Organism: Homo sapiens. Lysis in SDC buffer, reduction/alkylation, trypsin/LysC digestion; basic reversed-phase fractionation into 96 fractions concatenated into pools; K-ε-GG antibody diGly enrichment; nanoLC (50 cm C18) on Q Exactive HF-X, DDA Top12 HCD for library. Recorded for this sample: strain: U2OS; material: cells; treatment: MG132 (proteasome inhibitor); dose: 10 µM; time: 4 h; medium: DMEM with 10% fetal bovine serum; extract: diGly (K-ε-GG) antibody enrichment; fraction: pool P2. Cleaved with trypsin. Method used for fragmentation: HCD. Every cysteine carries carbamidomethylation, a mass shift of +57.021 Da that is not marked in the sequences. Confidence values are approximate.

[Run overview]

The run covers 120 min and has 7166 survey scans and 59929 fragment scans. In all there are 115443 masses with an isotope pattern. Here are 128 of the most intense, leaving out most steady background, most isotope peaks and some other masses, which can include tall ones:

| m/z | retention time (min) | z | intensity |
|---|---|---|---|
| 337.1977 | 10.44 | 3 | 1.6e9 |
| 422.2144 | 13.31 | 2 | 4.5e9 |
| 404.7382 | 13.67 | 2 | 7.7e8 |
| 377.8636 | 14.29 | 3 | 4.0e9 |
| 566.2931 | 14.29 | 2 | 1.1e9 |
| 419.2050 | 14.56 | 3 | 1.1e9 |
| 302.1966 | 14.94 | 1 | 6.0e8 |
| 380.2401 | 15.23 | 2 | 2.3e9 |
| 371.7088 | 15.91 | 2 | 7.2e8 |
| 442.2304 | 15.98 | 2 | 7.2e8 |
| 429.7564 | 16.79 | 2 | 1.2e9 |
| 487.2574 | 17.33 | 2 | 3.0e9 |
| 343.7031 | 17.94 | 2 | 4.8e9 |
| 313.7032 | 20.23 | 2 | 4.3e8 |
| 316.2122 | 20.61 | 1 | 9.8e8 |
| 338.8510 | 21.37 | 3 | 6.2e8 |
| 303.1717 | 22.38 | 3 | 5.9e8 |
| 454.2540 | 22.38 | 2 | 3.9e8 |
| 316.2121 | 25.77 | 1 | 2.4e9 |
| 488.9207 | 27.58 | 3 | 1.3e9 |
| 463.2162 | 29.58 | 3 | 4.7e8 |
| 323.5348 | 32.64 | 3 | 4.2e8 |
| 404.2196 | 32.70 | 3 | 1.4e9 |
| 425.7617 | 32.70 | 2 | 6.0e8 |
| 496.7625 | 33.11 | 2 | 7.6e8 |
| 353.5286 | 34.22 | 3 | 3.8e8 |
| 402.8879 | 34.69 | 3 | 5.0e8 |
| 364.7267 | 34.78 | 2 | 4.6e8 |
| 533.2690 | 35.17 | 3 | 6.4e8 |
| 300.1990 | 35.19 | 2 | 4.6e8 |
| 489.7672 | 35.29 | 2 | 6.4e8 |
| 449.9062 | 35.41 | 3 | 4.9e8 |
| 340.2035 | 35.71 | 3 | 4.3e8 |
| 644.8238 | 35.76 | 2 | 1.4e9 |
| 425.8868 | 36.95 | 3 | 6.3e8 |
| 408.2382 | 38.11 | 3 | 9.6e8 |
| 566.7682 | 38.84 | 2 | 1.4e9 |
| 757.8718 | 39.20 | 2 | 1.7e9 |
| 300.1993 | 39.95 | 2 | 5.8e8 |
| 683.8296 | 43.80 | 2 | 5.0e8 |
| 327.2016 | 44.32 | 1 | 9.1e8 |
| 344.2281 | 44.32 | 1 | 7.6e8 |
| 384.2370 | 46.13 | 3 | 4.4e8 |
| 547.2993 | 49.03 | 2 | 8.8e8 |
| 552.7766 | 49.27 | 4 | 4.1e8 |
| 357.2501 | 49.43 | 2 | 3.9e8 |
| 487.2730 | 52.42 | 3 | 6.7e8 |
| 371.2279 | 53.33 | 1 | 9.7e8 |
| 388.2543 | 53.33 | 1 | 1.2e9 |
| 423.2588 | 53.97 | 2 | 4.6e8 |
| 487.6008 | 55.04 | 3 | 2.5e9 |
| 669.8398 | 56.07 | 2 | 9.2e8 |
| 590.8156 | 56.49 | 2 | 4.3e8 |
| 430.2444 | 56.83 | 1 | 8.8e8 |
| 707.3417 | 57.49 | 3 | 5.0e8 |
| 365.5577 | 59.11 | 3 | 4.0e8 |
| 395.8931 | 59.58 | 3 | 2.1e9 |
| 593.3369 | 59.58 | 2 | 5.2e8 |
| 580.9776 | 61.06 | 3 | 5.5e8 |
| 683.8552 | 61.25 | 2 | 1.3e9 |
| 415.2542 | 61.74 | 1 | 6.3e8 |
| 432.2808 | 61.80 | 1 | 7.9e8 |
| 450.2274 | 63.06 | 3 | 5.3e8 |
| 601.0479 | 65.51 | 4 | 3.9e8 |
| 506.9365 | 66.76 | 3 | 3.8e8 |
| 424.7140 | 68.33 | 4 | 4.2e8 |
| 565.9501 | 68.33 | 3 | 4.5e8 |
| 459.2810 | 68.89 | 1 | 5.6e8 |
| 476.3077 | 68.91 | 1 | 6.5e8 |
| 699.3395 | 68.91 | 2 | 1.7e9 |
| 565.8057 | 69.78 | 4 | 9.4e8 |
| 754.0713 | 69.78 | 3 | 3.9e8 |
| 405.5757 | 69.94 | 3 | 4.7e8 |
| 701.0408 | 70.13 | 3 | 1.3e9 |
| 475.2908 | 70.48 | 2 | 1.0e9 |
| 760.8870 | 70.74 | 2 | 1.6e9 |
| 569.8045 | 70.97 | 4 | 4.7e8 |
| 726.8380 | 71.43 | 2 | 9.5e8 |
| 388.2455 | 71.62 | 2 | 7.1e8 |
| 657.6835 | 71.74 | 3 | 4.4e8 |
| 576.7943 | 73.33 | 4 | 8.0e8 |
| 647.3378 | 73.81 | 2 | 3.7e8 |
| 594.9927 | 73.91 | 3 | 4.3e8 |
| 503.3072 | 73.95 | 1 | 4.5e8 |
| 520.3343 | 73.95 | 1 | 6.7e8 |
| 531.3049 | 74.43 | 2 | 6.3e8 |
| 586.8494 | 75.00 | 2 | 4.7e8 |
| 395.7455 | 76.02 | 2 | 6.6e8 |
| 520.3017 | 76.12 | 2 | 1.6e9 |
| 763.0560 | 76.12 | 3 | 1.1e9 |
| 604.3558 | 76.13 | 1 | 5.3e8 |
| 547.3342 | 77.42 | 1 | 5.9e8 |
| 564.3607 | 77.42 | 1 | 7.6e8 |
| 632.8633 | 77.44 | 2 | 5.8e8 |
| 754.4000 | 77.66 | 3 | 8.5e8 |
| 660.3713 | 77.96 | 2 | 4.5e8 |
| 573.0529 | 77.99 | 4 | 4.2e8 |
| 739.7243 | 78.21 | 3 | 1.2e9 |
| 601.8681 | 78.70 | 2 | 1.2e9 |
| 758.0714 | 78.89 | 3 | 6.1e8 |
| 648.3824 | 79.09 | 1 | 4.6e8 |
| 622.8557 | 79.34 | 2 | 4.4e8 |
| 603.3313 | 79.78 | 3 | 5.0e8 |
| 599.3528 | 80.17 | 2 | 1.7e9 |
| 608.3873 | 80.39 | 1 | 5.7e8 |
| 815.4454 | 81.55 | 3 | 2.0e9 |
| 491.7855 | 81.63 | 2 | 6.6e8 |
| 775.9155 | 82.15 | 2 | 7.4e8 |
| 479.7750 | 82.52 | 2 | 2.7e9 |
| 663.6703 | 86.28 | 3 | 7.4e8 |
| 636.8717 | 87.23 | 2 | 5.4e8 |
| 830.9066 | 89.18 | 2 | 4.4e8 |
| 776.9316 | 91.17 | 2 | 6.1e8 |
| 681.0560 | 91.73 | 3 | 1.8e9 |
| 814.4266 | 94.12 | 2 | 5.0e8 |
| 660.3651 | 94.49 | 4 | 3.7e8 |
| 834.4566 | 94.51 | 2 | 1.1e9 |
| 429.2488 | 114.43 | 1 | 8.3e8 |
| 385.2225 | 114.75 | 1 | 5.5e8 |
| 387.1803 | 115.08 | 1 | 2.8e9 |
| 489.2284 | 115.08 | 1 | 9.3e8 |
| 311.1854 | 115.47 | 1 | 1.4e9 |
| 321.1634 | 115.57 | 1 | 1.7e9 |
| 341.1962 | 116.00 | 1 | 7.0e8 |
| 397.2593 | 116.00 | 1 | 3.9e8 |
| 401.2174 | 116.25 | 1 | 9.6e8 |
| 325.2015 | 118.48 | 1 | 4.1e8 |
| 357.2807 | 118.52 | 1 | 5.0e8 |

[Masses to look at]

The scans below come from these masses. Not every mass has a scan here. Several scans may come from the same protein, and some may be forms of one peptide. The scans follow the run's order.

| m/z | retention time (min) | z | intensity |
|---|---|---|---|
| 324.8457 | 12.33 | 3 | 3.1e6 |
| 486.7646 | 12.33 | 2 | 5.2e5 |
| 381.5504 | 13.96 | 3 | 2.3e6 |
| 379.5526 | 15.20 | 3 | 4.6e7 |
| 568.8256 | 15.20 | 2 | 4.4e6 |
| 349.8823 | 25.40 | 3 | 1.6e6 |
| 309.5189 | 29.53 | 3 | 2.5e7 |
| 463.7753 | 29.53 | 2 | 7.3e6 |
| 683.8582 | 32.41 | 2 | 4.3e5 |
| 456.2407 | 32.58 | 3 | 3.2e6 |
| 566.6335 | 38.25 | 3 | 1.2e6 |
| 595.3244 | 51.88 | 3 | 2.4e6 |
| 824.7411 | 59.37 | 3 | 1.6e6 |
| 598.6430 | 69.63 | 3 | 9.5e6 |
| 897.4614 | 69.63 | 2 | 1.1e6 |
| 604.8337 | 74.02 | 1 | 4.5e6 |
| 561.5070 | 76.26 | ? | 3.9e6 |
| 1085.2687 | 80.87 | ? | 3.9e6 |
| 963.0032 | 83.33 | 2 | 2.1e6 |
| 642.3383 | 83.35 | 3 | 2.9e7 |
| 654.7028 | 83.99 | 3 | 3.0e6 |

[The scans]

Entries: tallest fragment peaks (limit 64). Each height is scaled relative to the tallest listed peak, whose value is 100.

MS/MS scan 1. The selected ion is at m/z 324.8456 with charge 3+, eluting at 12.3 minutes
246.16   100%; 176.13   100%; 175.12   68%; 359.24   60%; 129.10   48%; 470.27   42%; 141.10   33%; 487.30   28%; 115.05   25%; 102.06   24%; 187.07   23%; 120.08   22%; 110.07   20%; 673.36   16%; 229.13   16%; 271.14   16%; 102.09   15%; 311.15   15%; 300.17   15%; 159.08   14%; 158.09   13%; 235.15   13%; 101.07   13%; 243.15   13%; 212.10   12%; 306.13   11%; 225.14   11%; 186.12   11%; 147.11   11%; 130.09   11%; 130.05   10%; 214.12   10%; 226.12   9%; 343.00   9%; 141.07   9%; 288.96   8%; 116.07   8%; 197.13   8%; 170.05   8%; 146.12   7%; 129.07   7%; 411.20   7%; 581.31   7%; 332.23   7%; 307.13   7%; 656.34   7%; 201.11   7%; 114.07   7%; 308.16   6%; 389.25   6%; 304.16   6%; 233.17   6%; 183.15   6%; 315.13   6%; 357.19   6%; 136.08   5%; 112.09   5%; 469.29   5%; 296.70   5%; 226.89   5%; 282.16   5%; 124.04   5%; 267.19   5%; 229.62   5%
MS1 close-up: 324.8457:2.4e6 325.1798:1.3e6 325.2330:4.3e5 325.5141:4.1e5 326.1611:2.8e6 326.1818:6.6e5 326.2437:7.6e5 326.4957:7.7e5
Candidate: GK[GG]GEQIAR (prob. 0.99)
From: Ras-related protein Rab-10 (RAB10, P61026)
Matched peaks: y2 at 246.16; y1 at 175.12; y3 at 359.24; y4-NH3 at 470.27; y4 at 487.30; imm E at 102.06; y6 at 673.36; y2-NH3 at 229.13; b2 at 300.17; y1-NH3 at 158.09; imm Q at 101.07; y6-NH3 at 656.34; GEQ internal at 315.13; b3 at 357.19; imm R-NH3 at 112.09; y4-H2O at 469.29; b2-H2O at 282.16

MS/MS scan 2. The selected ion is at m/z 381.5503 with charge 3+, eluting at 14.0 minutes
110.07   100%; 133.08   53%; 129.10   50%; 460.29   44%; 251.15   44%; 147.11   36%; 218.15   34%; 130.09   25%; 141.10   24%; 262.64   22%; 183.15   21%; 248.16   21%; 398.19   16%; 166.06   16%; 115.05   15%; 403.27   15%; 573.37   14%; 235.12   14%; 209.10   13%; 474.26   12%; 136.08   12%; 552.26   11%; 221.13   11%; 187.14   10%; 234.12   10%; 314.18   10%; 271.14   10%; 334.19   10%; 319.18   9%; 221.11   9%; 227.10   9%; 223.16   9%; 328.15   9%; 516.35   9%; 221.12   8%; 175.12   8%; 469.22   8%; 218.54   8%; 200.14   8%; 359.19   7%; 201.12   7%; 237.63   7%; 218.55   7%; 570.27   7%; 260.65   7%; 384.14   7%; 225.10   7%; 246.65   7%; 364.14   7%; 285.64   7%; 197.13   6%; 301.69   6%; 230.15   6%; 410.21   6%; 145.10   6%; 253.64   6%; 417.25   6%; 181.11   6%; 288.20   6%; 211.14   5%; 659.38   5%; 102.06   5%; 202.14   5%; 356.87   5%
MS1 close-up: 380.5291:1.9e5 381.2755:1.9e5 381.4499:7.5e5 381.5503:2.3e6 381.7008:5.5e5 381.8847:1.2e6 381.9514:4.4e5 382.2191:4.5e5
Candidate: LHM[Oxidation]ATLK[GG]AK (prob. 0.99)
From: StAR-related lipid transfer protein 7, mitochondrial (STARD7, Q9NQZ5)
Matched peaks: imm H at 110.07; y1-H2O at 129.10; y3 at 460.29; b2 at 251.15; y1 at 147.11; y2 at 218.15; y1-NH3 at 130.09; b3 at 398.19; y4 at 573.37; b4++ at 235.12; b5-H2O at 552.26; K[GG]A internal at 314.18; b3-CH4SO at 334.19; a2 at 223.16; b4 at 469.22; y2-H2O at 200.14; y2-NH3 at 201.12; b5 at 570.27; b5++ at 285.64

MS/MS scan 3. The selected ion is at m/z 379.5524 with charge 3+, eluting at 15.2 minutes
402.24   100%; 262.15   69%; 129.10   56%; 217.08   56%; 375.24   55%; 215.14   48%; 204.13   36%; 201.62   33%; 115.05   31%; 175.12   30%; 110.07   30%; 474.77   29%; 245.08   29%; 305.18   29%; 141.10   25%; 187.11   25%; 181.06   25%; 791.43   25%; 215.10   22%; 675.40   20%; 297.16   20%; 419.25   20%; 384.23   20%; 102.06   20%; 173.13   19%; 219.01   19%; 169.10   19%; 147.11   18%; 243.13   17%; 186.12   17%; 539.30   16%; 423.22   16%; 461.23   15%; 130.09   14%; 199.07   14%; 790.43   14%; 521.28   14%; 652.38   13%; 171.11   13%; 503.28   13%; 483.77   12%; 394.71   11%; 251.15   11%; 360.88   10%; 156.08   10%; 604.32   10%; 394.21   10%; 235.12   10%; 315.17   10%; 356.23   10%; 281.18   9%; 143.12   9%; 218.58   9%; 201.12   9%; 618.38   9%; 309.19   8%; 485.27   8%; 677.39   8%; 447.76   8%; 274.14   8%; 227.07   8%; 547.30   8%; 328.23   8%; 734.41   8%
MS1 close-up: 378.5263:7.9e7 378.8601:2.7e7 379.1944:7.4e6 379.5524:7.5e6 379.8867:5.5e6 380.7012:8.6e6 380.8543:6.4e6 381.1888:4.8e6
Candidate: LEK[GG]IHPTGK (prob. 0.99)
From: Replication protein A 14 kDa subunit (RPA3, P35244)
Matched peaks: y4 at 402.24; y1-H2O at 129.10; a2 at 215.14; y2 at 204.13; y4++ at 201.62; imm H at 110.07; y3 at 305.18; y2-NH3 at 187.11; y4-H2O at 384.23; imm E at 102.06; y1 at 147.11; b2 at 243.13; y2-H2O at 186.12; y5 at 539.30; y1-NH3 at 130.09; y5-H2O at 521.28; y6 at 652.38; y8-H2O++ at 503.28; b3 at 485.27; y7++ at 447.76

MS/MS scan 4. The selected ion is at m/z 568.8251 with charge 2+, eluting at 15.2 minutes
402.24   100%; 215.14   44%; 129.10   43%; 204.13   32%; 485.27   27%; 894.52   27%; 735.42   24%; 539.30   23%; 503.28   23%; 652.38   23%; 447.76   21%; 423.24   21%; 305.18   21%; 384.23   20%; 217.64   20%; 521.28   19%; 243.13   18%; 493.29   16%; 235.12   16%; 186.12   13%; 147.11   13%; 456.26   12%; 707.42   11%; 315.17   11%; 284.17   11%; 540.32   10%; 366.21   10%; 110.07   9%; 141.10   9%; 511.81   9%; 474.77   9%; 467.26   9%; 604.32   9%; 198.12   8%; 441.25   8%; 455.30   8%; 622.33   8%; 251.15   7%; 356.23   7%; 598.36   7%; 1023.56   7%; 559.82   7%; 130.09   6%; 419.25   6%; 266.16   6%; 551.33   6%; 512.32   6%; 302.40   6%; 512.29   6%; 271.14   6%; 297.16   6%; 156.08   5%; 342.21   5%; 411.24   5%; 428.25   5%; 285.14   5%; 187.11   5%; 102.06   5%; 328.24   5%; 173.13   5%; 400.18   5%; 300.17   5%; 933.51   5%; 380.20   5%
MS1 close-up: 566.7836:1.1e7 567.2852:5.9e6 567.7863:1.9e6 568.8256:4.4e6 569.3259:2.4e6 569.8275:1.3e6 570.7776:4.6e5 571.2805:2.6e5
The same neutral mass as scan 3, at another charge and at about the same time. The peaks in common include scan 3's b3, y1, y2, y3, y4, y5, y6 and y7++.
Candidate: LEK[GG]IHPTGK (prob. 0.99)
From: Replication protein A 14 kDa subunit (RPA3, P35244)
Matched peaks: y4 at 402.24; a2 at 215.14; y1-H2O at 129.10; y2 at 204.13; b3 at 485.27; y7 at 894.52; b5 at 735.42; y5 at 539.30; y8-H2O++ at 503.28; y6 at 652.38; y7++ at 447.76; y3 at 305.18; y4-H2O at 384.23; y5-H2O at 521.28; b2 at 243.13; K[GG]IH internal at 493.29; HP internal at 235.12; y2-H2O at 186.12; y1 at 147.11; a5 at 707.42; imm H at 110.07; b7++ at 467.26; EK[GG]IH internal at 622.33; IH internal at 251.15; K[GG]I internal at 356.23; b4 at 598.36; y8 at 1023.56; parent-H2O++ at 559.82; y1-NH3 at 130.09; y8++ at 512.29; y2-NH3 at 187.11; imm E at 102.06; K[GG]I-CO internal at 328.24; b7 at 933.51

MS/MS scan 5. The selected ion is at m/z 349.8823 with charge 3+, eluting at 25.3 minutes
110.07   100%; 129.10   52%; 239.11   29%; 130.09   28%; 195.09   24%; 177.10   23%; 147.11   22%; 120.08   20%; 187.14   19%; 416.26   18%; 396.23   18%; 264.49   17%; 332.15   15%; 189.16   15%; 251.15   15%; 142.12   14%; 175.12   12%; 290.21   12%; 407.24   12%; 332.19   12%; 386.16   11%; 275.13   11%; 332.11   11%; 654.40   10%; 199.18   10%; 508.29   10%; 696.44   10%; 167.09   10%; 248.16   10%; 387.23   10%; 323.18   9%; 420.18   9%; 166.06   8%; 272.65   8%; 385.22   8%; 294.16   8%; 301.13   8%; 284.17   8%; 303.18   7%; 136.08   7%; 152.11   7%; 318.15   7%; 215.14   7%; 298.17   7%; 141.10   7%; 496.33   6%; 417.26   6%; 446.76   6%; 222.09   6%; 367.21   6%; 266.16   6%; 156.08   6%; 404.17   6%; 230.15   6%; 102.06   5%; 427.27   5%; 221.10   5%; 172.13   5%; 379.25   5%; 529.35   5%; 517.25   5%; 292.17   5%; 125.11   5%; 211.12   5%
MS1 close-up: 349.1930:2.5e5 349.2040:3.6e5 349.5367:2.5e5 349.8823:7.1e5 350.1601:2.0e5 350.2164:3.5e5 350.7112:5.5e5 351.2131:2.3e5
Candidate: unidentified

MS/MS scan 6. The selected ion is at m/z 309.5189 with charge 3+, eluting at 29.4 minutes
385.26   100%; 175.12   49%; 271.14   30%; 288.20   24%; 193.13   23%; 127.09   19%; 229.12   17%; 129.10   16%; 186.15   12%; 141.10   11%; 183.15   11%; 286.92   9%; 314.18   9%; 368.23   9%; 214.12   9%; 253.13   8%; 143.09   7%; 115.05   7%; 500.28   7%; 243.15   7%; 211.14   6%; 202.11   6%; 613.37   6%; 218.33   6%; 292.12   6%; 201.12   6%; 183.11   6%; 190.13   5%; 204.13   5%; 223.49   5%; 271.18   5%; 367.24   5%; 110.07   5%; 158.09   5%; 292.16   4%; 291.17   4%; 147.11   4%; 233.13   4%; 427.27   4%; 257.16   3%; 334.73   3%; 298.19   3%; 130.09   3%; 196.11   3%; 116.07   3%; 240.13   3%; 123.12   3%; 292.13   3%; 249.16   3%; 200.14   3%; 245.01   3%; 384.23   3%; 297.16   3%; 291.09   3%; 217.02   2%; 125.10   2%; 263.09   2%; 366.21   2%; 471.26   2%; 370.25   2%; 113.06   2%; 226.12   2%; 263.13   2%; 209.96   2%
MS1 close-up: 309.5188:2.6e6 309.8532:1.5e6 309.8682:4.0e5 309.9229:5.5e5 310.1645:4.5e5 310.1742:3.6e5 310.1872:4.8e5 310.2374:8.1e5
Candidate: AK[GG]LDPLR (prob. 0.99)
From: GPN-loop GTPase 2 (GPN2, Q9H9Y4)
Matched peaks: y3 at 385.26; y1 at 175.12; y2 at 288.20; y3++ at 193.13; LD internal at 229.12; PL-CO internal at 183.15; b2 at 314.18; y3-NH3 at 368.23; y4 at 500.28; PL internal at 211.14; y5 at 613.37; LD-CO internal at 201.12; y2-NH3 at 271.18; y3-H2O at 367.24; y1-NH3 at 158.09; b3 at 427.27; b2-NH3 at 297.16; K[GG]LD internal at 471.26

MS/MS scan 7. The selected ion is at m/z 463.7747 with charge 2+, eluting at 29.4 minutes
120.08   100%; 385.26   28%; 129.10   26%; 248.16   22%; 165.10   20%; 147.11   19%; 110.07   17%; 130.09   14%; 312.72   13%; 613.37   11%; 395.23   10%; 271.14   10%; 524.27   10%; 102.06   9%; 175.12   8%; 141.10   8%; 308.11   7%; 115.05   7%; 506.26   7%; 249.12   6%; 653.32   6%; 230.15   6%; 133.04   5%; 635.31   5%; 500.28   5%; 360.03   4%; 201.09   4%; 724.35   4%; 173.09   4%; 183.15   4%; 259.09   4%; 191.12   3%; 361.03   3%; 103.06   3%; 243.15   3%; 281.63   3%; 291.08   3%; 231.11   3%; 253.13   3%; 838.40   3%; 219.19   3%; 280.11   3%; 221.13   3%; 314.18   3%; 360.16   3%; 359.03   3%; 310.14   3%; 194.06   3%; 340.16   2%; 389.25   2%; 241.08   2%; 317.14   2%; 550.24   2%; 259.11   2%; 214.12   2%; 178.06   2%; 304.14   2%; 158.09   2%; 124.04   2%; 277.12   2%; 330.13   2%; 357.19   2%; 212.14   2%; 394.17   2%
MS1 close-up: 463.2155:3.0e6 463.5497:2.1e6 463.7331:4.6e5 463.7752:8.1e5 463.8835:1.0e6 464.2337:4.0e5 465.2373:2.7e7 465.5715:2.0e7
Same neutral mass as scan 6, at another charge and at about the same time. Shared peaks include that scan's b2, y1, y3, y4 and y5.
Candidate: AK[GG]LDPLR (prob. 0.90)
From: GPN-loop GTPase 2 (GPN2, Q9H9Y4)
Matched peaks: y3 at 385.26; y5 at 613.37; y1 at 175.12; y4 at 500.28; b2 at 314.18; y1-NH3 at 158.09

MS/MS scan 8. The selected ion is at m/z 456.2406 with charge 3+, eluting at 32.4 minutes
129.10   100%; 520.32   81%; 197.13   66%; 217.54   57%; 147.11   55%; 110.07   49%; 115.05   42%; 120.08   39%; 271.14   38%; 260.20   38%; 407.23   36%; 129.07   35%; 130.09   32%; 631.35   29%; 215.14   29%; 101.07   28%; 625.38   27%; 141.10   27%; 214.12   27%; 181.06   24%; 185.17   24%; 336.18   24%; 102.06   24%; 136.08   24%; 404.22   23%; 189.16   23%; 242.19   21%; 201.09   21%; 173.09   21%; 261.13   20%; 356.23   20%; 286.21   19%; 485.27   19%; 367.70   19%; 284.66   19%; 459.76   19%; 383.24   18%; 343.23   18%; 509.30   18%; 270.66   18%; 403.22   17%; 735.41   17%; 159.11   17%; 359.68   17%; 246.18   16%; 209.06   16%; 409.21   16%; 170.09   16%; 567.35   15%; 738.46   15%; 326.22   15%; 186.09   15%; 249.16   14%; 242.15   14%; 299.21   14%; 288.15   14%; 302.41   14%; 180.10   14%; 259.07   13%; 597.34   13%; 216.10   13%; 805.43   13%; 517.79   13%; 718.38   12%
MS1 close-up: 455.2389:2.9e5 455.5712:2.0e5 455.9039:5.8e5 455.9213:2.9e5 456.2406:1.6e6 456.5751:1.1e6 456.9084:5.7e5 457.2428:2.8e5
Candidate: LK[GG]EM[Oxidation]SQLM[Oxidation]LK (prob. 0.99)
From: SWI/SNF-related matrix-associated actin-dependent regulator of chromatin subfamily A containing DEAD/H box 1 (SMARCAD1, Q9H4L7)
Matched peaks: y1-H2O at 129.10; y4 at 520.32; y1 at 147.11; y2 at 260.20; y3 at 407.23; y1-NH3 at 130.09; y5-NH3 at 631.35; imm Q at 101.07; imm E at 102.06; y2-H2O at 242.19; b2 at 356.23; b3 at 485.27; y3-CH4SO at 343.23; y6 at 735.41; y6-NH3 at 718.38

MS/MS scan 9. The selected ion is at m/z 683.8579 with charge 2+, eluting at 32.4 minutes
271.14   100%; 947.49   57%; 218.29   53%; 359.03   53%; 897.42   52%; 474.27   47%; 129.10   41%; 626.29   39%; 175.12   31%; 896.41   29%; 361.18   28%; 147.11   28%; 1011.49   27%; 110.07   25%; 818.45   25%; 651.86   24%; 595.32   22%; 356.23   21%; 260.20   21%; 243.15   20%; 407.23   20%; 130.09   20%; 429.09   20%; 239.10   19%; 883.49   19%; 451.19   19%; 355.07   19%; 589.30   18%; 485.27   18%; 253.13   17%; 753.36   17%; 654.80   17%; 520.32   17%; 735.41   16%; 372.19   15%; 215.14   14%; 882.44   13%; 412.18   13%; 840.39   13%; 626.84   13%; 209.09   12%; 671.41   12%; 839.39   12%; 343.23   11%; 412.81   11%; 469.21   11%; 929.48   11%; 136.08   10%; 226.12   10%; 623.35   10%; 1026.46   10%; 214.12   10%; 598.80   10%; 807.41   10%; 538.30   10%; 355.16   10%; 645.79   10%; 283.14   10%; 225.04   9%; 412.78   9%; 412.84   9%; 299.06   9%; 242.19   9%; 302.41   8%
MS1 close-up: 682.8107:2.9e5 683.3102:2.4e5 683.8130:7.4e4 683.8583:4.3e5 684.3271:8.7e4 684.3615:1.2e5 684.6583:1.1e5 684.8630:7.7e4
Same neutral mass as scan 8, at another charge and at about the same time. Shared peaks include that scan's b2, b3, y1, y2, y3, y4 and y6.
Candidate: LK[GG]EM[Oxidation]SQLM[Oxidation]LK (prob. 0.99)
From: SWI/SNF-related matrix-associated actin-dependent regulator of chromatin subfamily A containing DEAD/H box 1 (SMARCAD1, Q9H4L7)
Matched peaks: y8-CH4SO at 947.49; y1-H2O at 129.10; y1 at 147.11; y8 at 1011.49; y7-CH4SO at 818.45; parent-CH4SO++ at 651.86; b2 at 356.23; y2 at 260.20; y3 at 407.23; y1-NH3 at 130.09; b3 at 485.27; y4 at 520.32; y6 at 735.41; y7 at 882.44; y6-CH4SO at 671.41; y3-CH4SO at 343.23; y2-H2O at 242.19

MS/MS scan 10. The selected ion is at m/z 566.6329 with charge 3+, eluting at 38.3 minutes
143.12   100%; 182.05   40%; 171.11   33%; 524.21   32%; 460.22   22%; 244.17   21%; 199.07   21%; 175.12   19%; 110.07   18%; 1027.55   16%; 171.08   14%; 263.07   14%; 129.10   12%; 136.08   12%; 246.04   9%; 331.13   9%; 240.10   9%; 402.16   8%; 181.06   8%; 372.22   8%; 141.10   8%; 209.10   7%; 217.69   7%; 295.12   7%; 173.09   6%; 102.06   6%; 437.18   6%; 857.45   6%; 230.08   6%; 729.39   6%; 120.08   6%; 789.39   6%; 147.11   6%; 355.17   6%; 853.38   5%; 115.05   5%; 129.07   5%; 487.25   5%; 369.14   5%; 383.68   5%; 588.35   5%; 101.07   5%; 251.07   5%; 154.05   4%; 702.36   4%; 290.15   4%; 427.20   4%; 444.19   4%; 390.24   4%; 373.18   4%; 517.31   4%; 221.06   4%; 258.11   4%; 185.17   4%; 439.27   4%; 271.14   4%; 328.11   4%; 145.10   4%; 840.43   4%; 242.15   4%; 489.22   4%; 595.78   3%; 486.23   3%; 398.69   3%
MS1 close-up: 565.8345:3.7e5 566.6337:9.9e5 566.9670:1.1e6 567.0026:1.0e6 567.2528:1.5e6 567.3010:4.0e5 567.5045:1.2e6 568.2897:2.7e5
Candidate: GIATNDVGIQK[GG]DGAPK (prob. 0.99)
From: Electron transfer flavoprotein-ubiquinone oxidoreductase, mitochondrial (ETFDH, Q16134)
Matched peaks: a2 at 143.12; b2 at 171.11; y2 at 244.17; y9 at 1027.55; y1-H2O at 129.10; TND internal at 331.13; ATND internal at 402.16; y4 at 372.22; y7 at 857.45; y6 at 729.39; y1 at 147.11; y5 at 487.25; imm Q at 101.07; b3 at 242.15; QK[GG]D internal at 486.23

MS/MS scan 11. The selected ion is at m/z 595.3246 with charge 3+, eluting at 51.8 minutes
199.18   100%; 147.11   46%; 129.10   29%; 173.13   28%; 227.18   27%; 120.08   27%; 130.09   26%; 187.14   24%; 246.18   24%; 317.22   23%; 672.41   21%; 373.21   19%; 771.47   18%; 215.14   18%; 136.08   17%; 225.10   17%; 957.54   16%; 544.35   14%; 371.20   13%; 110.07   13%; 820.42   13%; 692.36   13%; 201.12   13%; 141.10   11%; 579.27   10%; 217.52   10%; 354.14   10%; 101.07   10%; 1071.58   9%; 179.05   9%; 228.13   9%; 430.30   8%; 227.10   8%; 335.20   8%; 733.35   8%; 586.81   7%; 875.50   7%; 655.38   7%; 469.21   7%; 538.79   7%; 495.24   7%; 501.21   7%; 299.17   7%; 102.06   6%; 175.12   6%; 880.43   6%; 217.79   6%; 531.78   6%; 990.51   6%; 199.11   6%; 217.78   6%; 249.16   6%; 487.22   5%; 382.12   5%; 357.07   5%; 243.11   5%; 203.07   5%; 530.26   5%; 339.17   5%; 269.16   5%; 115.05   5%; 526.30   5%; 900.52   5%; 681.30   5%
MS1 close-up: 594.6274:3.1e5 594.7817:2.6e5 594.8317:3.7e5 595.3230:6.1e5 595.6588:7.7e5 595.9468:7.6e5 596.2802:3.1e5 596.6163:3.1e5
Candidate: LLEDK[GG]NGEVQNLAVK (prob. 0.99)
From: Cullin-associated NEDD8-dissociated protein 1 (CAND1, Q86VP6) (or a close relative)
Matched peaks: a2 at 199.18; y1 at 147.11; y1-H2O at 129.10; b2 at 227.18; y1-NH3 at 130.09; y2 at 246.18; y3 at 317.22; y6 at 672.41; y7 at 771.47; y9 at 957.54; y5 at 544.35; imm Q at 101.07; y10 at 1071.58; VQ internal at 228.13; y4 at 430.30; y6-NH3 at 655.38; EDK[GG]-H2O internal at 469.21; NLA internal at 299.17; imm E at 102.06; EDK[GG] internal at 487.22; QN internal at 243.11; y8 at 900.52

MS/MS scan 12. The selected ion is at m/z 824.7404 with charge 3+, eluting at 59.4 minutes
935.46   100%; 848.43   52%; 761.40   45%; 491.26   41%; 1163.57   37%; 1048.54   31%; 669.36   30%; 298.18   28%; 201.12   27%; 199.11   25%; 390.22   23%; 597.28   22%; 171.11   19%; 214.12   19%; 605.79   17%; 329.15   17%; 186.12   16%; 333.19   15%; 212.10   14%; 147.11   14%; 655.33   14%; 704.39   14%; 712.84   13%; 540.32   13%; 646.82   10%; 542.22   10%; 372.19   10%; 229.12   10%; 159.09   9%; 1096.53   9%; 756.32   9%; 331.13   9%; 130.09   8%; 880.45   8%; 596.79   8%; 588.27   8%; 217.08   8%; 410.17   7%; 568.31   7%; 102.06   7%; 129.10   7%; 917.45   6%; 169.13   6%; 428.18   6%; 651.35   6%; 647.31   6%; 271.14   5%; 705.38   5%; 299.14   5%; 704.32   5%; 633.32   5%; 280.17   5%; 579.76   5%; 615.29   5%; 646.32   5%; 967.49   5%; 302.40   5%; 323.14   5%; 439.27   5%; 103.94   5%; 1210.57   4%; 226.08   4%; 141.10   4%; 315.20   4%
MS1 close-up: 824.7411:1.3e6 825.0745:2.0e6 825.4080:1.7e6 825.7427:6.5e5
Candidate: TPVK[GG]EPNSENVDISSGGGVTGWK (prob. 0.99)
From: Ras-related protein Rab-10 (RAB10, P61026)
Matched peaks: y10 at 935.46; y9 at 848.43; y8 at 761.40; y4 at 491.26; y12 at 1163.57; y11 at 1048.54; b5 at 669.36; b3 at 298.18; IS internal at 201.12; b2 at 199.11; y3 at 390.22; b10-NH3++ at 597.28; a2 at 171.11; NV internal at 214.12; b10++ at 605.79; NVD internal at 329.15; NV-CO internal at 186.12; y2 at 333.19; PN internal at 212.10; y1 at 147.11; b11++ at 655.33; b12++ at 712.84; b4 at 540.32; b11-NH3++ at 646.82; PNSEN internal at 542.22; K[GG]E internal at 372.19; DI internal at 229.12; imm W at 159.09; b9 at 1096.53; NSE internal at 331.13; y1-NH3 at 130.09; b7 at 880.45; b10-H2O++ at 596.79; SE internal at 217.08; PVK[GG]E internal at 568.31; imm E at 102.06; y1-H2O at 129.10; y10-H2O at 917.45; EPNS internal at 428.18; b5-H2O at 651.35; GGGV internal at 271.14; PNS internal at 299.14; b12-NH3++ at 704.32; b3-H2O at 280.17; b11-H2O++ at 646.32; b8 at 967.49; PVK[GG] internal at 439.27; b10 at 1210.57

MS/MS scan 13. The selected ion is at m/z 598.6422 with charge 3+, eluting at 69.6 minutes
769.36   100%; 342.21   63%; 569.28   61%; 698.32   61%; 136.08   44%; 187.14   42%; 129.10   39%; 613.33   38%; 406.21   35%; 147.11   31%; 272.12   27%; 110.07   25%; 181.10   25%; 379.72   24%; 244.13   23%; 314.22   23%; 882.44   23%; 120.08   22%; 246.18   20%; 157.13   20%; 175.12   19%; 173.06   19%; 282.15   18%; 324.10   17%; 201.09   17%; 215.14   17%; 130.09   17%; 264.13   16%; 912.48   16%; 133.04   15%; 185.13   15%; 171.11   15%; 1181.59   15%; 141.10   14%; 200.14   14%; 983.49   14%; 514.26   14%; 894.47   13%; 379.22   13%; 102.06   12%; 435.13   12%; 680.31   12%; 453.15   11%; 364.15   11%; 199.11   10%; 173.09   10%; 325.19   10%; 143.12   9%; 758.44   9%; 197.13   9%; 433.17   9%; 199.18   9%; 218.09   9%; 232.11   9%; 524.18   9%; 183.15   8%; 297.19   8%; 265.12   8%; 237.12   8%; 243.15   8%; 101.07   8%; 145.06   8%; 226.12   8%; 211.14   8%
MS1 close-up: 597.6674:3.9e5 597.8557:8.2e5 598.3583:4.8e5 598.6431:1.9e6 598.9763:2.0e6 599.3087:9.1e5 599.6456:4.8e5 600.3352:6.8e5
Candidate: DGVK[GG]VPTTLAEYCVK (prob. 0.99)
From: Ubiquitin-conjugating enzyme E2 R1 (CDC34, P49427)
Matched peaks: y6 at 769.36; VK[GG] internal at 342.21; y4 at 569.28; y5 at 698.32; imm Y at 136.08; TL-CO internal at 187.14; y1-H2O at 129.10; b5 at 613.33; y3 at 406.21; y1 at 147.11; b3 at 272.12; PT-H2O internal at 181.10; a3 at 244.13; VK[GG]-CO internal at 314.22; y7 at 882.44; y2 at 246.18; LA-CO internal at 157.13; b2 at 173.06; YC internal at 324.10; AE internal at 201.09; TL internal at 215.14; y1-NH3 at 130.09; b8 at 912.48; imm C(cam) at 133.04; LA internal at 185.13; PT-CO internal at 171.11; y10 at 1181.59; y8 at 983.49; b4 at 514.26; b8-H2O at 894.47; imm E at 102.06; EYC-H2O internal at 435.13; y5-H2O at 680.31; EYC internal at 453.15; AEY internal at 364.15; PT internal at 199.11; AE-CO internal at 173.09; VP internal at 197.13; AEYC internal at 524.18; a2 at 145.06

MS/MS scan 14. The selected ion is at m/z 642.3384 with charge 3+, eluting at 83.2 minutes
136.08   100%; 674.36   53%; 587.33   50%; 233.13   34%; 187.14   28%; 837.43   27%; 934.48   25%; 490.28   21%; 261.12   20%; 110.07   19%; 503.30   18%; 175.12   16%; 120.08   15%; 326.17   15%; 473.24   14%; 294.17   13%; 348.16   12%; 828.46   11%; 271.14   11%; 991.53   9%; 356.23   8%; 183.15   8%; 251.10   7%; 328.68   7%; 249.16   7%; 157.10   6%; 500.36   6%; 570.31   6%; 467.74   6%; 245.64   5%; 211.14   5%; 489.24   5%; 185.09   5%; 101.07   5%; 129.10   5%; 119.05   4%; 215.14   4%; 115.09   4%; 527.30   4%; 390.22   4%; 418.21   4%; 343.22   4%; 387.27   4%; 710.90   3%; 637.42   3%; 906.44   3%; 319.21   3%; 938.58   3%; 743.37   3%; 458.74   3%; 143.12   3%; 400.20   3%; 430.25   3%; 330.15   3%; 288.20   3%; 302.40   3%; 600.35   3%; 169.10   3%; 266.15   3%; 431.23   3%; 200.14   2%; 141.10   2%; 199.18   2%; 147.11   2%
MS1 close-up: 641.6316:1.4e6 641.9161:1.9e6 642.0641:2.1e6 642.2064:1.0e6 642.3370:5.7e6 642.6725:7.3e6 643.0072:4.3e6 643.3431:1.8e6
Candidate: LK[GG]FPIDYPYSPPAFR (prob. 0.99)
From: Ubiquitin-conjugating enzyme E2 R1 (CDC34, P49427)
Matched peaks: imm Y at 136.08; y6 at 674.36; y5 at 587.33; YP-CO internal at 233.13; y7 at 837.43; y8 at 934.48; y4 at 490.28; YP internal at 261.12; b3 at 503.30; y1 at 175.12; imm F at 120.08; PID internal at 326.17; FPID internal at 473.24; y5++ at 294.17; PYS internal at 348.16; b6 at 828.46; b7 at 991.53; b2 at 356.23; PI-CO internal at 183.15; YS internal at 251.10; y6-H2O++ at 328.68; SP-CO internal at 157.10; y5-NH3 at 570.31; y8++ at 467.74; y4++ at 245.64; PI internal at 211.14; PIDY internal at 489.24; SP internal at 185.09; K[GG]F internal at 390.22; y8-H2O++ at 458.74; PYS-H2O internal at 330.15; b4 at 600.35; PA internal at 169.10; PPA internal at 266.15; PA-CO internal at 141.10

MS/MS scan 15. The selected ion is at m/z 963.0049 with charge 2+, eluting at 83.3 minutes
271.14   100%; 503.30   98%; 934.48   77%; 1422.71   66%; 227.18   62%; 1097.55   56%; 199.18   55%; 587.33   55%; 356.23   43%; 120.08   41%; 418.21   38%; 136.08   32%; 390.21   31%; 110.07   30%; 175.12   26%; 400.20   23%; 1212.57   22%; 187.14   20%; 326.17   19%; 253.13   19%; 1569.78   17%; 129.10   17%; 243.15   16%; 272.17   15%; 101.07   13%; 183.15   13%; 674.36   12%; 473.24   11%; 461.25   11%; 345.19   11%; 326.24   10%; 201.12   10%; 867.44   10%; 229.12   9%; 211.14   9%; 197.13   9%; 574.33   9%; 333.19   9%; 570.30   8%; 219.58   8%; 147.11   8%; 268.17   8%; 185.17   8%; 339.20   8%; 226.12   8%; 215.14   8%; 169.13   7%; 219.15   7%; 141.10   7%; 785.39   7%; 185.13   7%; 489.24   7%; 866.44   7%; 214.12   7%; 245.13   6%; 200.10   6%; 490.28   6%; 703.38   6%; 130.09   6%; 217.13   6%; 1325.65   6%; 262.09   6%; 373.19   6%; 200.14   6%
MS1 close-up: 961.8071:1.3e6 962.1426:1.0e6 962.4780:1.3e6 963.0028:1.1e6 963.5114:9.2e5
Same neutral mass as scan 14, in a different charge state and at about the same time. Shared peaks include scan 14's b2, b3, y1, y4, y5, y6 and y8.
Candidate: LK[GG]FPIDYPYSPPAFR (prob. 0.99)
From: Ubiquitin-conjugating enzyme E2 R1 (CDC34, P49427)
Matched peaks: b3 at 503.30; y8 at 934.48; y12 at 1422.71; y9 at 1097.55; y5 at 587.33; b2 at 356.23; imm F at 120.08; imm Y at 136.08; K[GG]F internal at 390.21; y1 at 175.12; y10 at 1212.57; PID internal at 326.17; y13 at 1569.78; PI-CO internal at 183.15; y6 at 674.36; FPID internal at 473.24; ID-CO internal at 201.12; b14-NH3++ at 867.44; ID internal at 229.12; PI internal at 211.14; y5-NH3 at 570.30; b2-NH3 at 339.20; y13++ at 785.39; PIDY internal at 489.24; FP internal at 245.13; y4 at 490.28; FP-CO internal at 217.13; y11 at 1325.65

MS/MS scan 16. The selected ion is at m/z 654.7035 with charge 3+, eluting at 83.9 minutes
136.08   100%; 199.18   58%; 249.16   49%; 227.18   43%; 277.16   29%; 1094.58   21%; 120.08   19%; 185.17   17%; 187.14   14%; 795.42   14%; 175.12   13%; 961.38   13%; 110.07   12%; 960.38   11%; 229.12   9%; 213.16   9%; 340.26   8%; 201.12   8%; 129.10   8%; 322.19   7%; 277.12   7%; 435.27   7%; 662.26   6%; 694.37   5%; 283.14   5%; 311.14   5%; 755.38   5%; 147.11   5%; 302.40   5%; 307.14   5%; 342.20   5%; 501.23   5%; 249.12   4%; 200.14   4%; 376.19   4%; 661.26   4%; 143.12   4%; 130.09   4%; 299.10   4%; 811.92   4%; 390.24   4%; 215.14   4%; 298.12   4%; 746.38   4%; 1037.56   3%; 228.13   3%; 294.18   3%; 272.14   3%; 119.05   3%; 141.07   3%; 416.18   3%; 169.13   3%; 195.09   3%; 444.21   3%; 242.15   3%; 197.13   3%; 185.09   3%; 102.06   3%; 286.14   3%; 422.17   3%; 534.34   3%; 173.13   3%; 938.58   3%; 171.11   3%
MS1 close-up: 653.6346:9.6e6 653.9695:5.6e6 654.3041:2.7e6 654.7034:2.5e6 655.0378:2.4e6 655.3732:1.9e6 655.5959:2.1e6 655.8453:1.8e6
Candidate: LLLIGDSGVGK[GG]TCVLFR (prob. 0.99)
From: Ras-related protein Rab-10 (RAB10, P61026) (or a close relative)
Matched peaks: a2 at 199.18; b2 at 227.18; y8 at 1094.58; imm F at 120.08; y6 at 795.42; y1 at 175.12; b3 at 340.26; y2 at 322.19; y3 at 435.27; y5 at 694.37; y13++ at 755.38; y14++ at 811.92; y13-H2O++ at 746.38; y7 at 1037.56; IGD internal at 286.14; y4 at 534.34

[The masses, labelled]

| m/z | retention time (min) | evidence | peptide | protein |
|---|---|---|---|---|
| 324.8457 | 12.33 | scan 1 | GK[GG]GEQIAR | RAB10 |
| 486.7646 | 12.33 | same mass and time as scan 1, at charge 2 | GK[GG]GEQIAR | RAB10 |
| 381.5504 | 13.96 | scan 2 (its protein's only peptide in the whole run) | LHM[Oxidation]ATLK[GG]AK | STARD7 (rests on one peptide) |
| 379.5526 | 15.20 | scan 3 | LEK[GG]IHPTGK | RPA3 |
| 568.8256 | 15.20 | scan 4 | LEK[GG]IHPTGK | RPA3 |
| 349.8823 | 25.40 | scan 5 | unknown | - |
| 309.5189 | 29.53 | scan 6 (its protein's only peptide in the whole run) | AK[GG]LDPLR | GPN2 (rests on one peptide) |
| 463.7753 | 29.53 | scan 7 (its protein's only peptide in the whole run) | AK[GG]LDPLR | GPN2 (rests on one peptide) |
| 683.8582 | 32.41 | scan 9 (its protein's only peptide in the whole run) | LK[GG]EM[Oxidation]SQLM[Oxidation]LK | SMARCAD1 (rests on one peptide) |
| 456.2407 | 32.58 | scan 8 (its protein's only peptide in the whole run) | LK[GG]EM[Oxidation]SQLM[Oxidation]LK | SMARCAD1 (rests on one peptide) |
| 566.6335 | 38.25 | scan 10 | GIATNDVGIQK[GG]DGAPK | ETFDH |
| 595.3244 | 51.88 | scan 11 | LLEDK[GG]NGEVQNLAVK | CAND1 (or a close relative) |
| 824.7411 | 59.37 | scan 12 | TPVK[GG]EPNSENVDISSGGGVTGWK | RAB10 |
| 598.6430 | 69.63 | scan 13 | DGVK[GG]VPTTLAEYCVK | CDC34 |
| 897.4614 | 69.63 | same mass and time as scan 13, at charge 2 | DGVK[GG]VPTTLAEYCVK | CDC34 |
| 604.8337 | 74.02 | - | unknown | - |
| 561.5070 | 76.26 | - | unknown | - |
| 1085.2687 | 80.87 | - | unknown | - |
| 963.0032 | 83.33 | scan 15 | LK[GG]FPIDYPYSPPAFR | CDC34 |
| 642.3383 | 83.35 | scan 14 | LK[GG]FPIDYPYSPPAFR | CDC34 |
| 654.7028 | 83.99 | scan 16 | LLLIGDSGVGK[GG]TCVLFR | RAB10 (or a close relative) |

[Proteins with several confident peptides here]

- Scans 1, 12 and 16: 3 peptides of Ras-related protein Rab-10 (RAB10, P61026). These scans cover residues 12-28, 135-142 and 174-196 of its 200 residues. 1 of the peptides could also come from a close relative.
- Scans 13, 14 and 15: 2 peptides of Ubiquitin-conjugating enzyme E2 R1 (CDC34, P49427). These scans cover residues 62-76 and 179-193 of its 236 residues.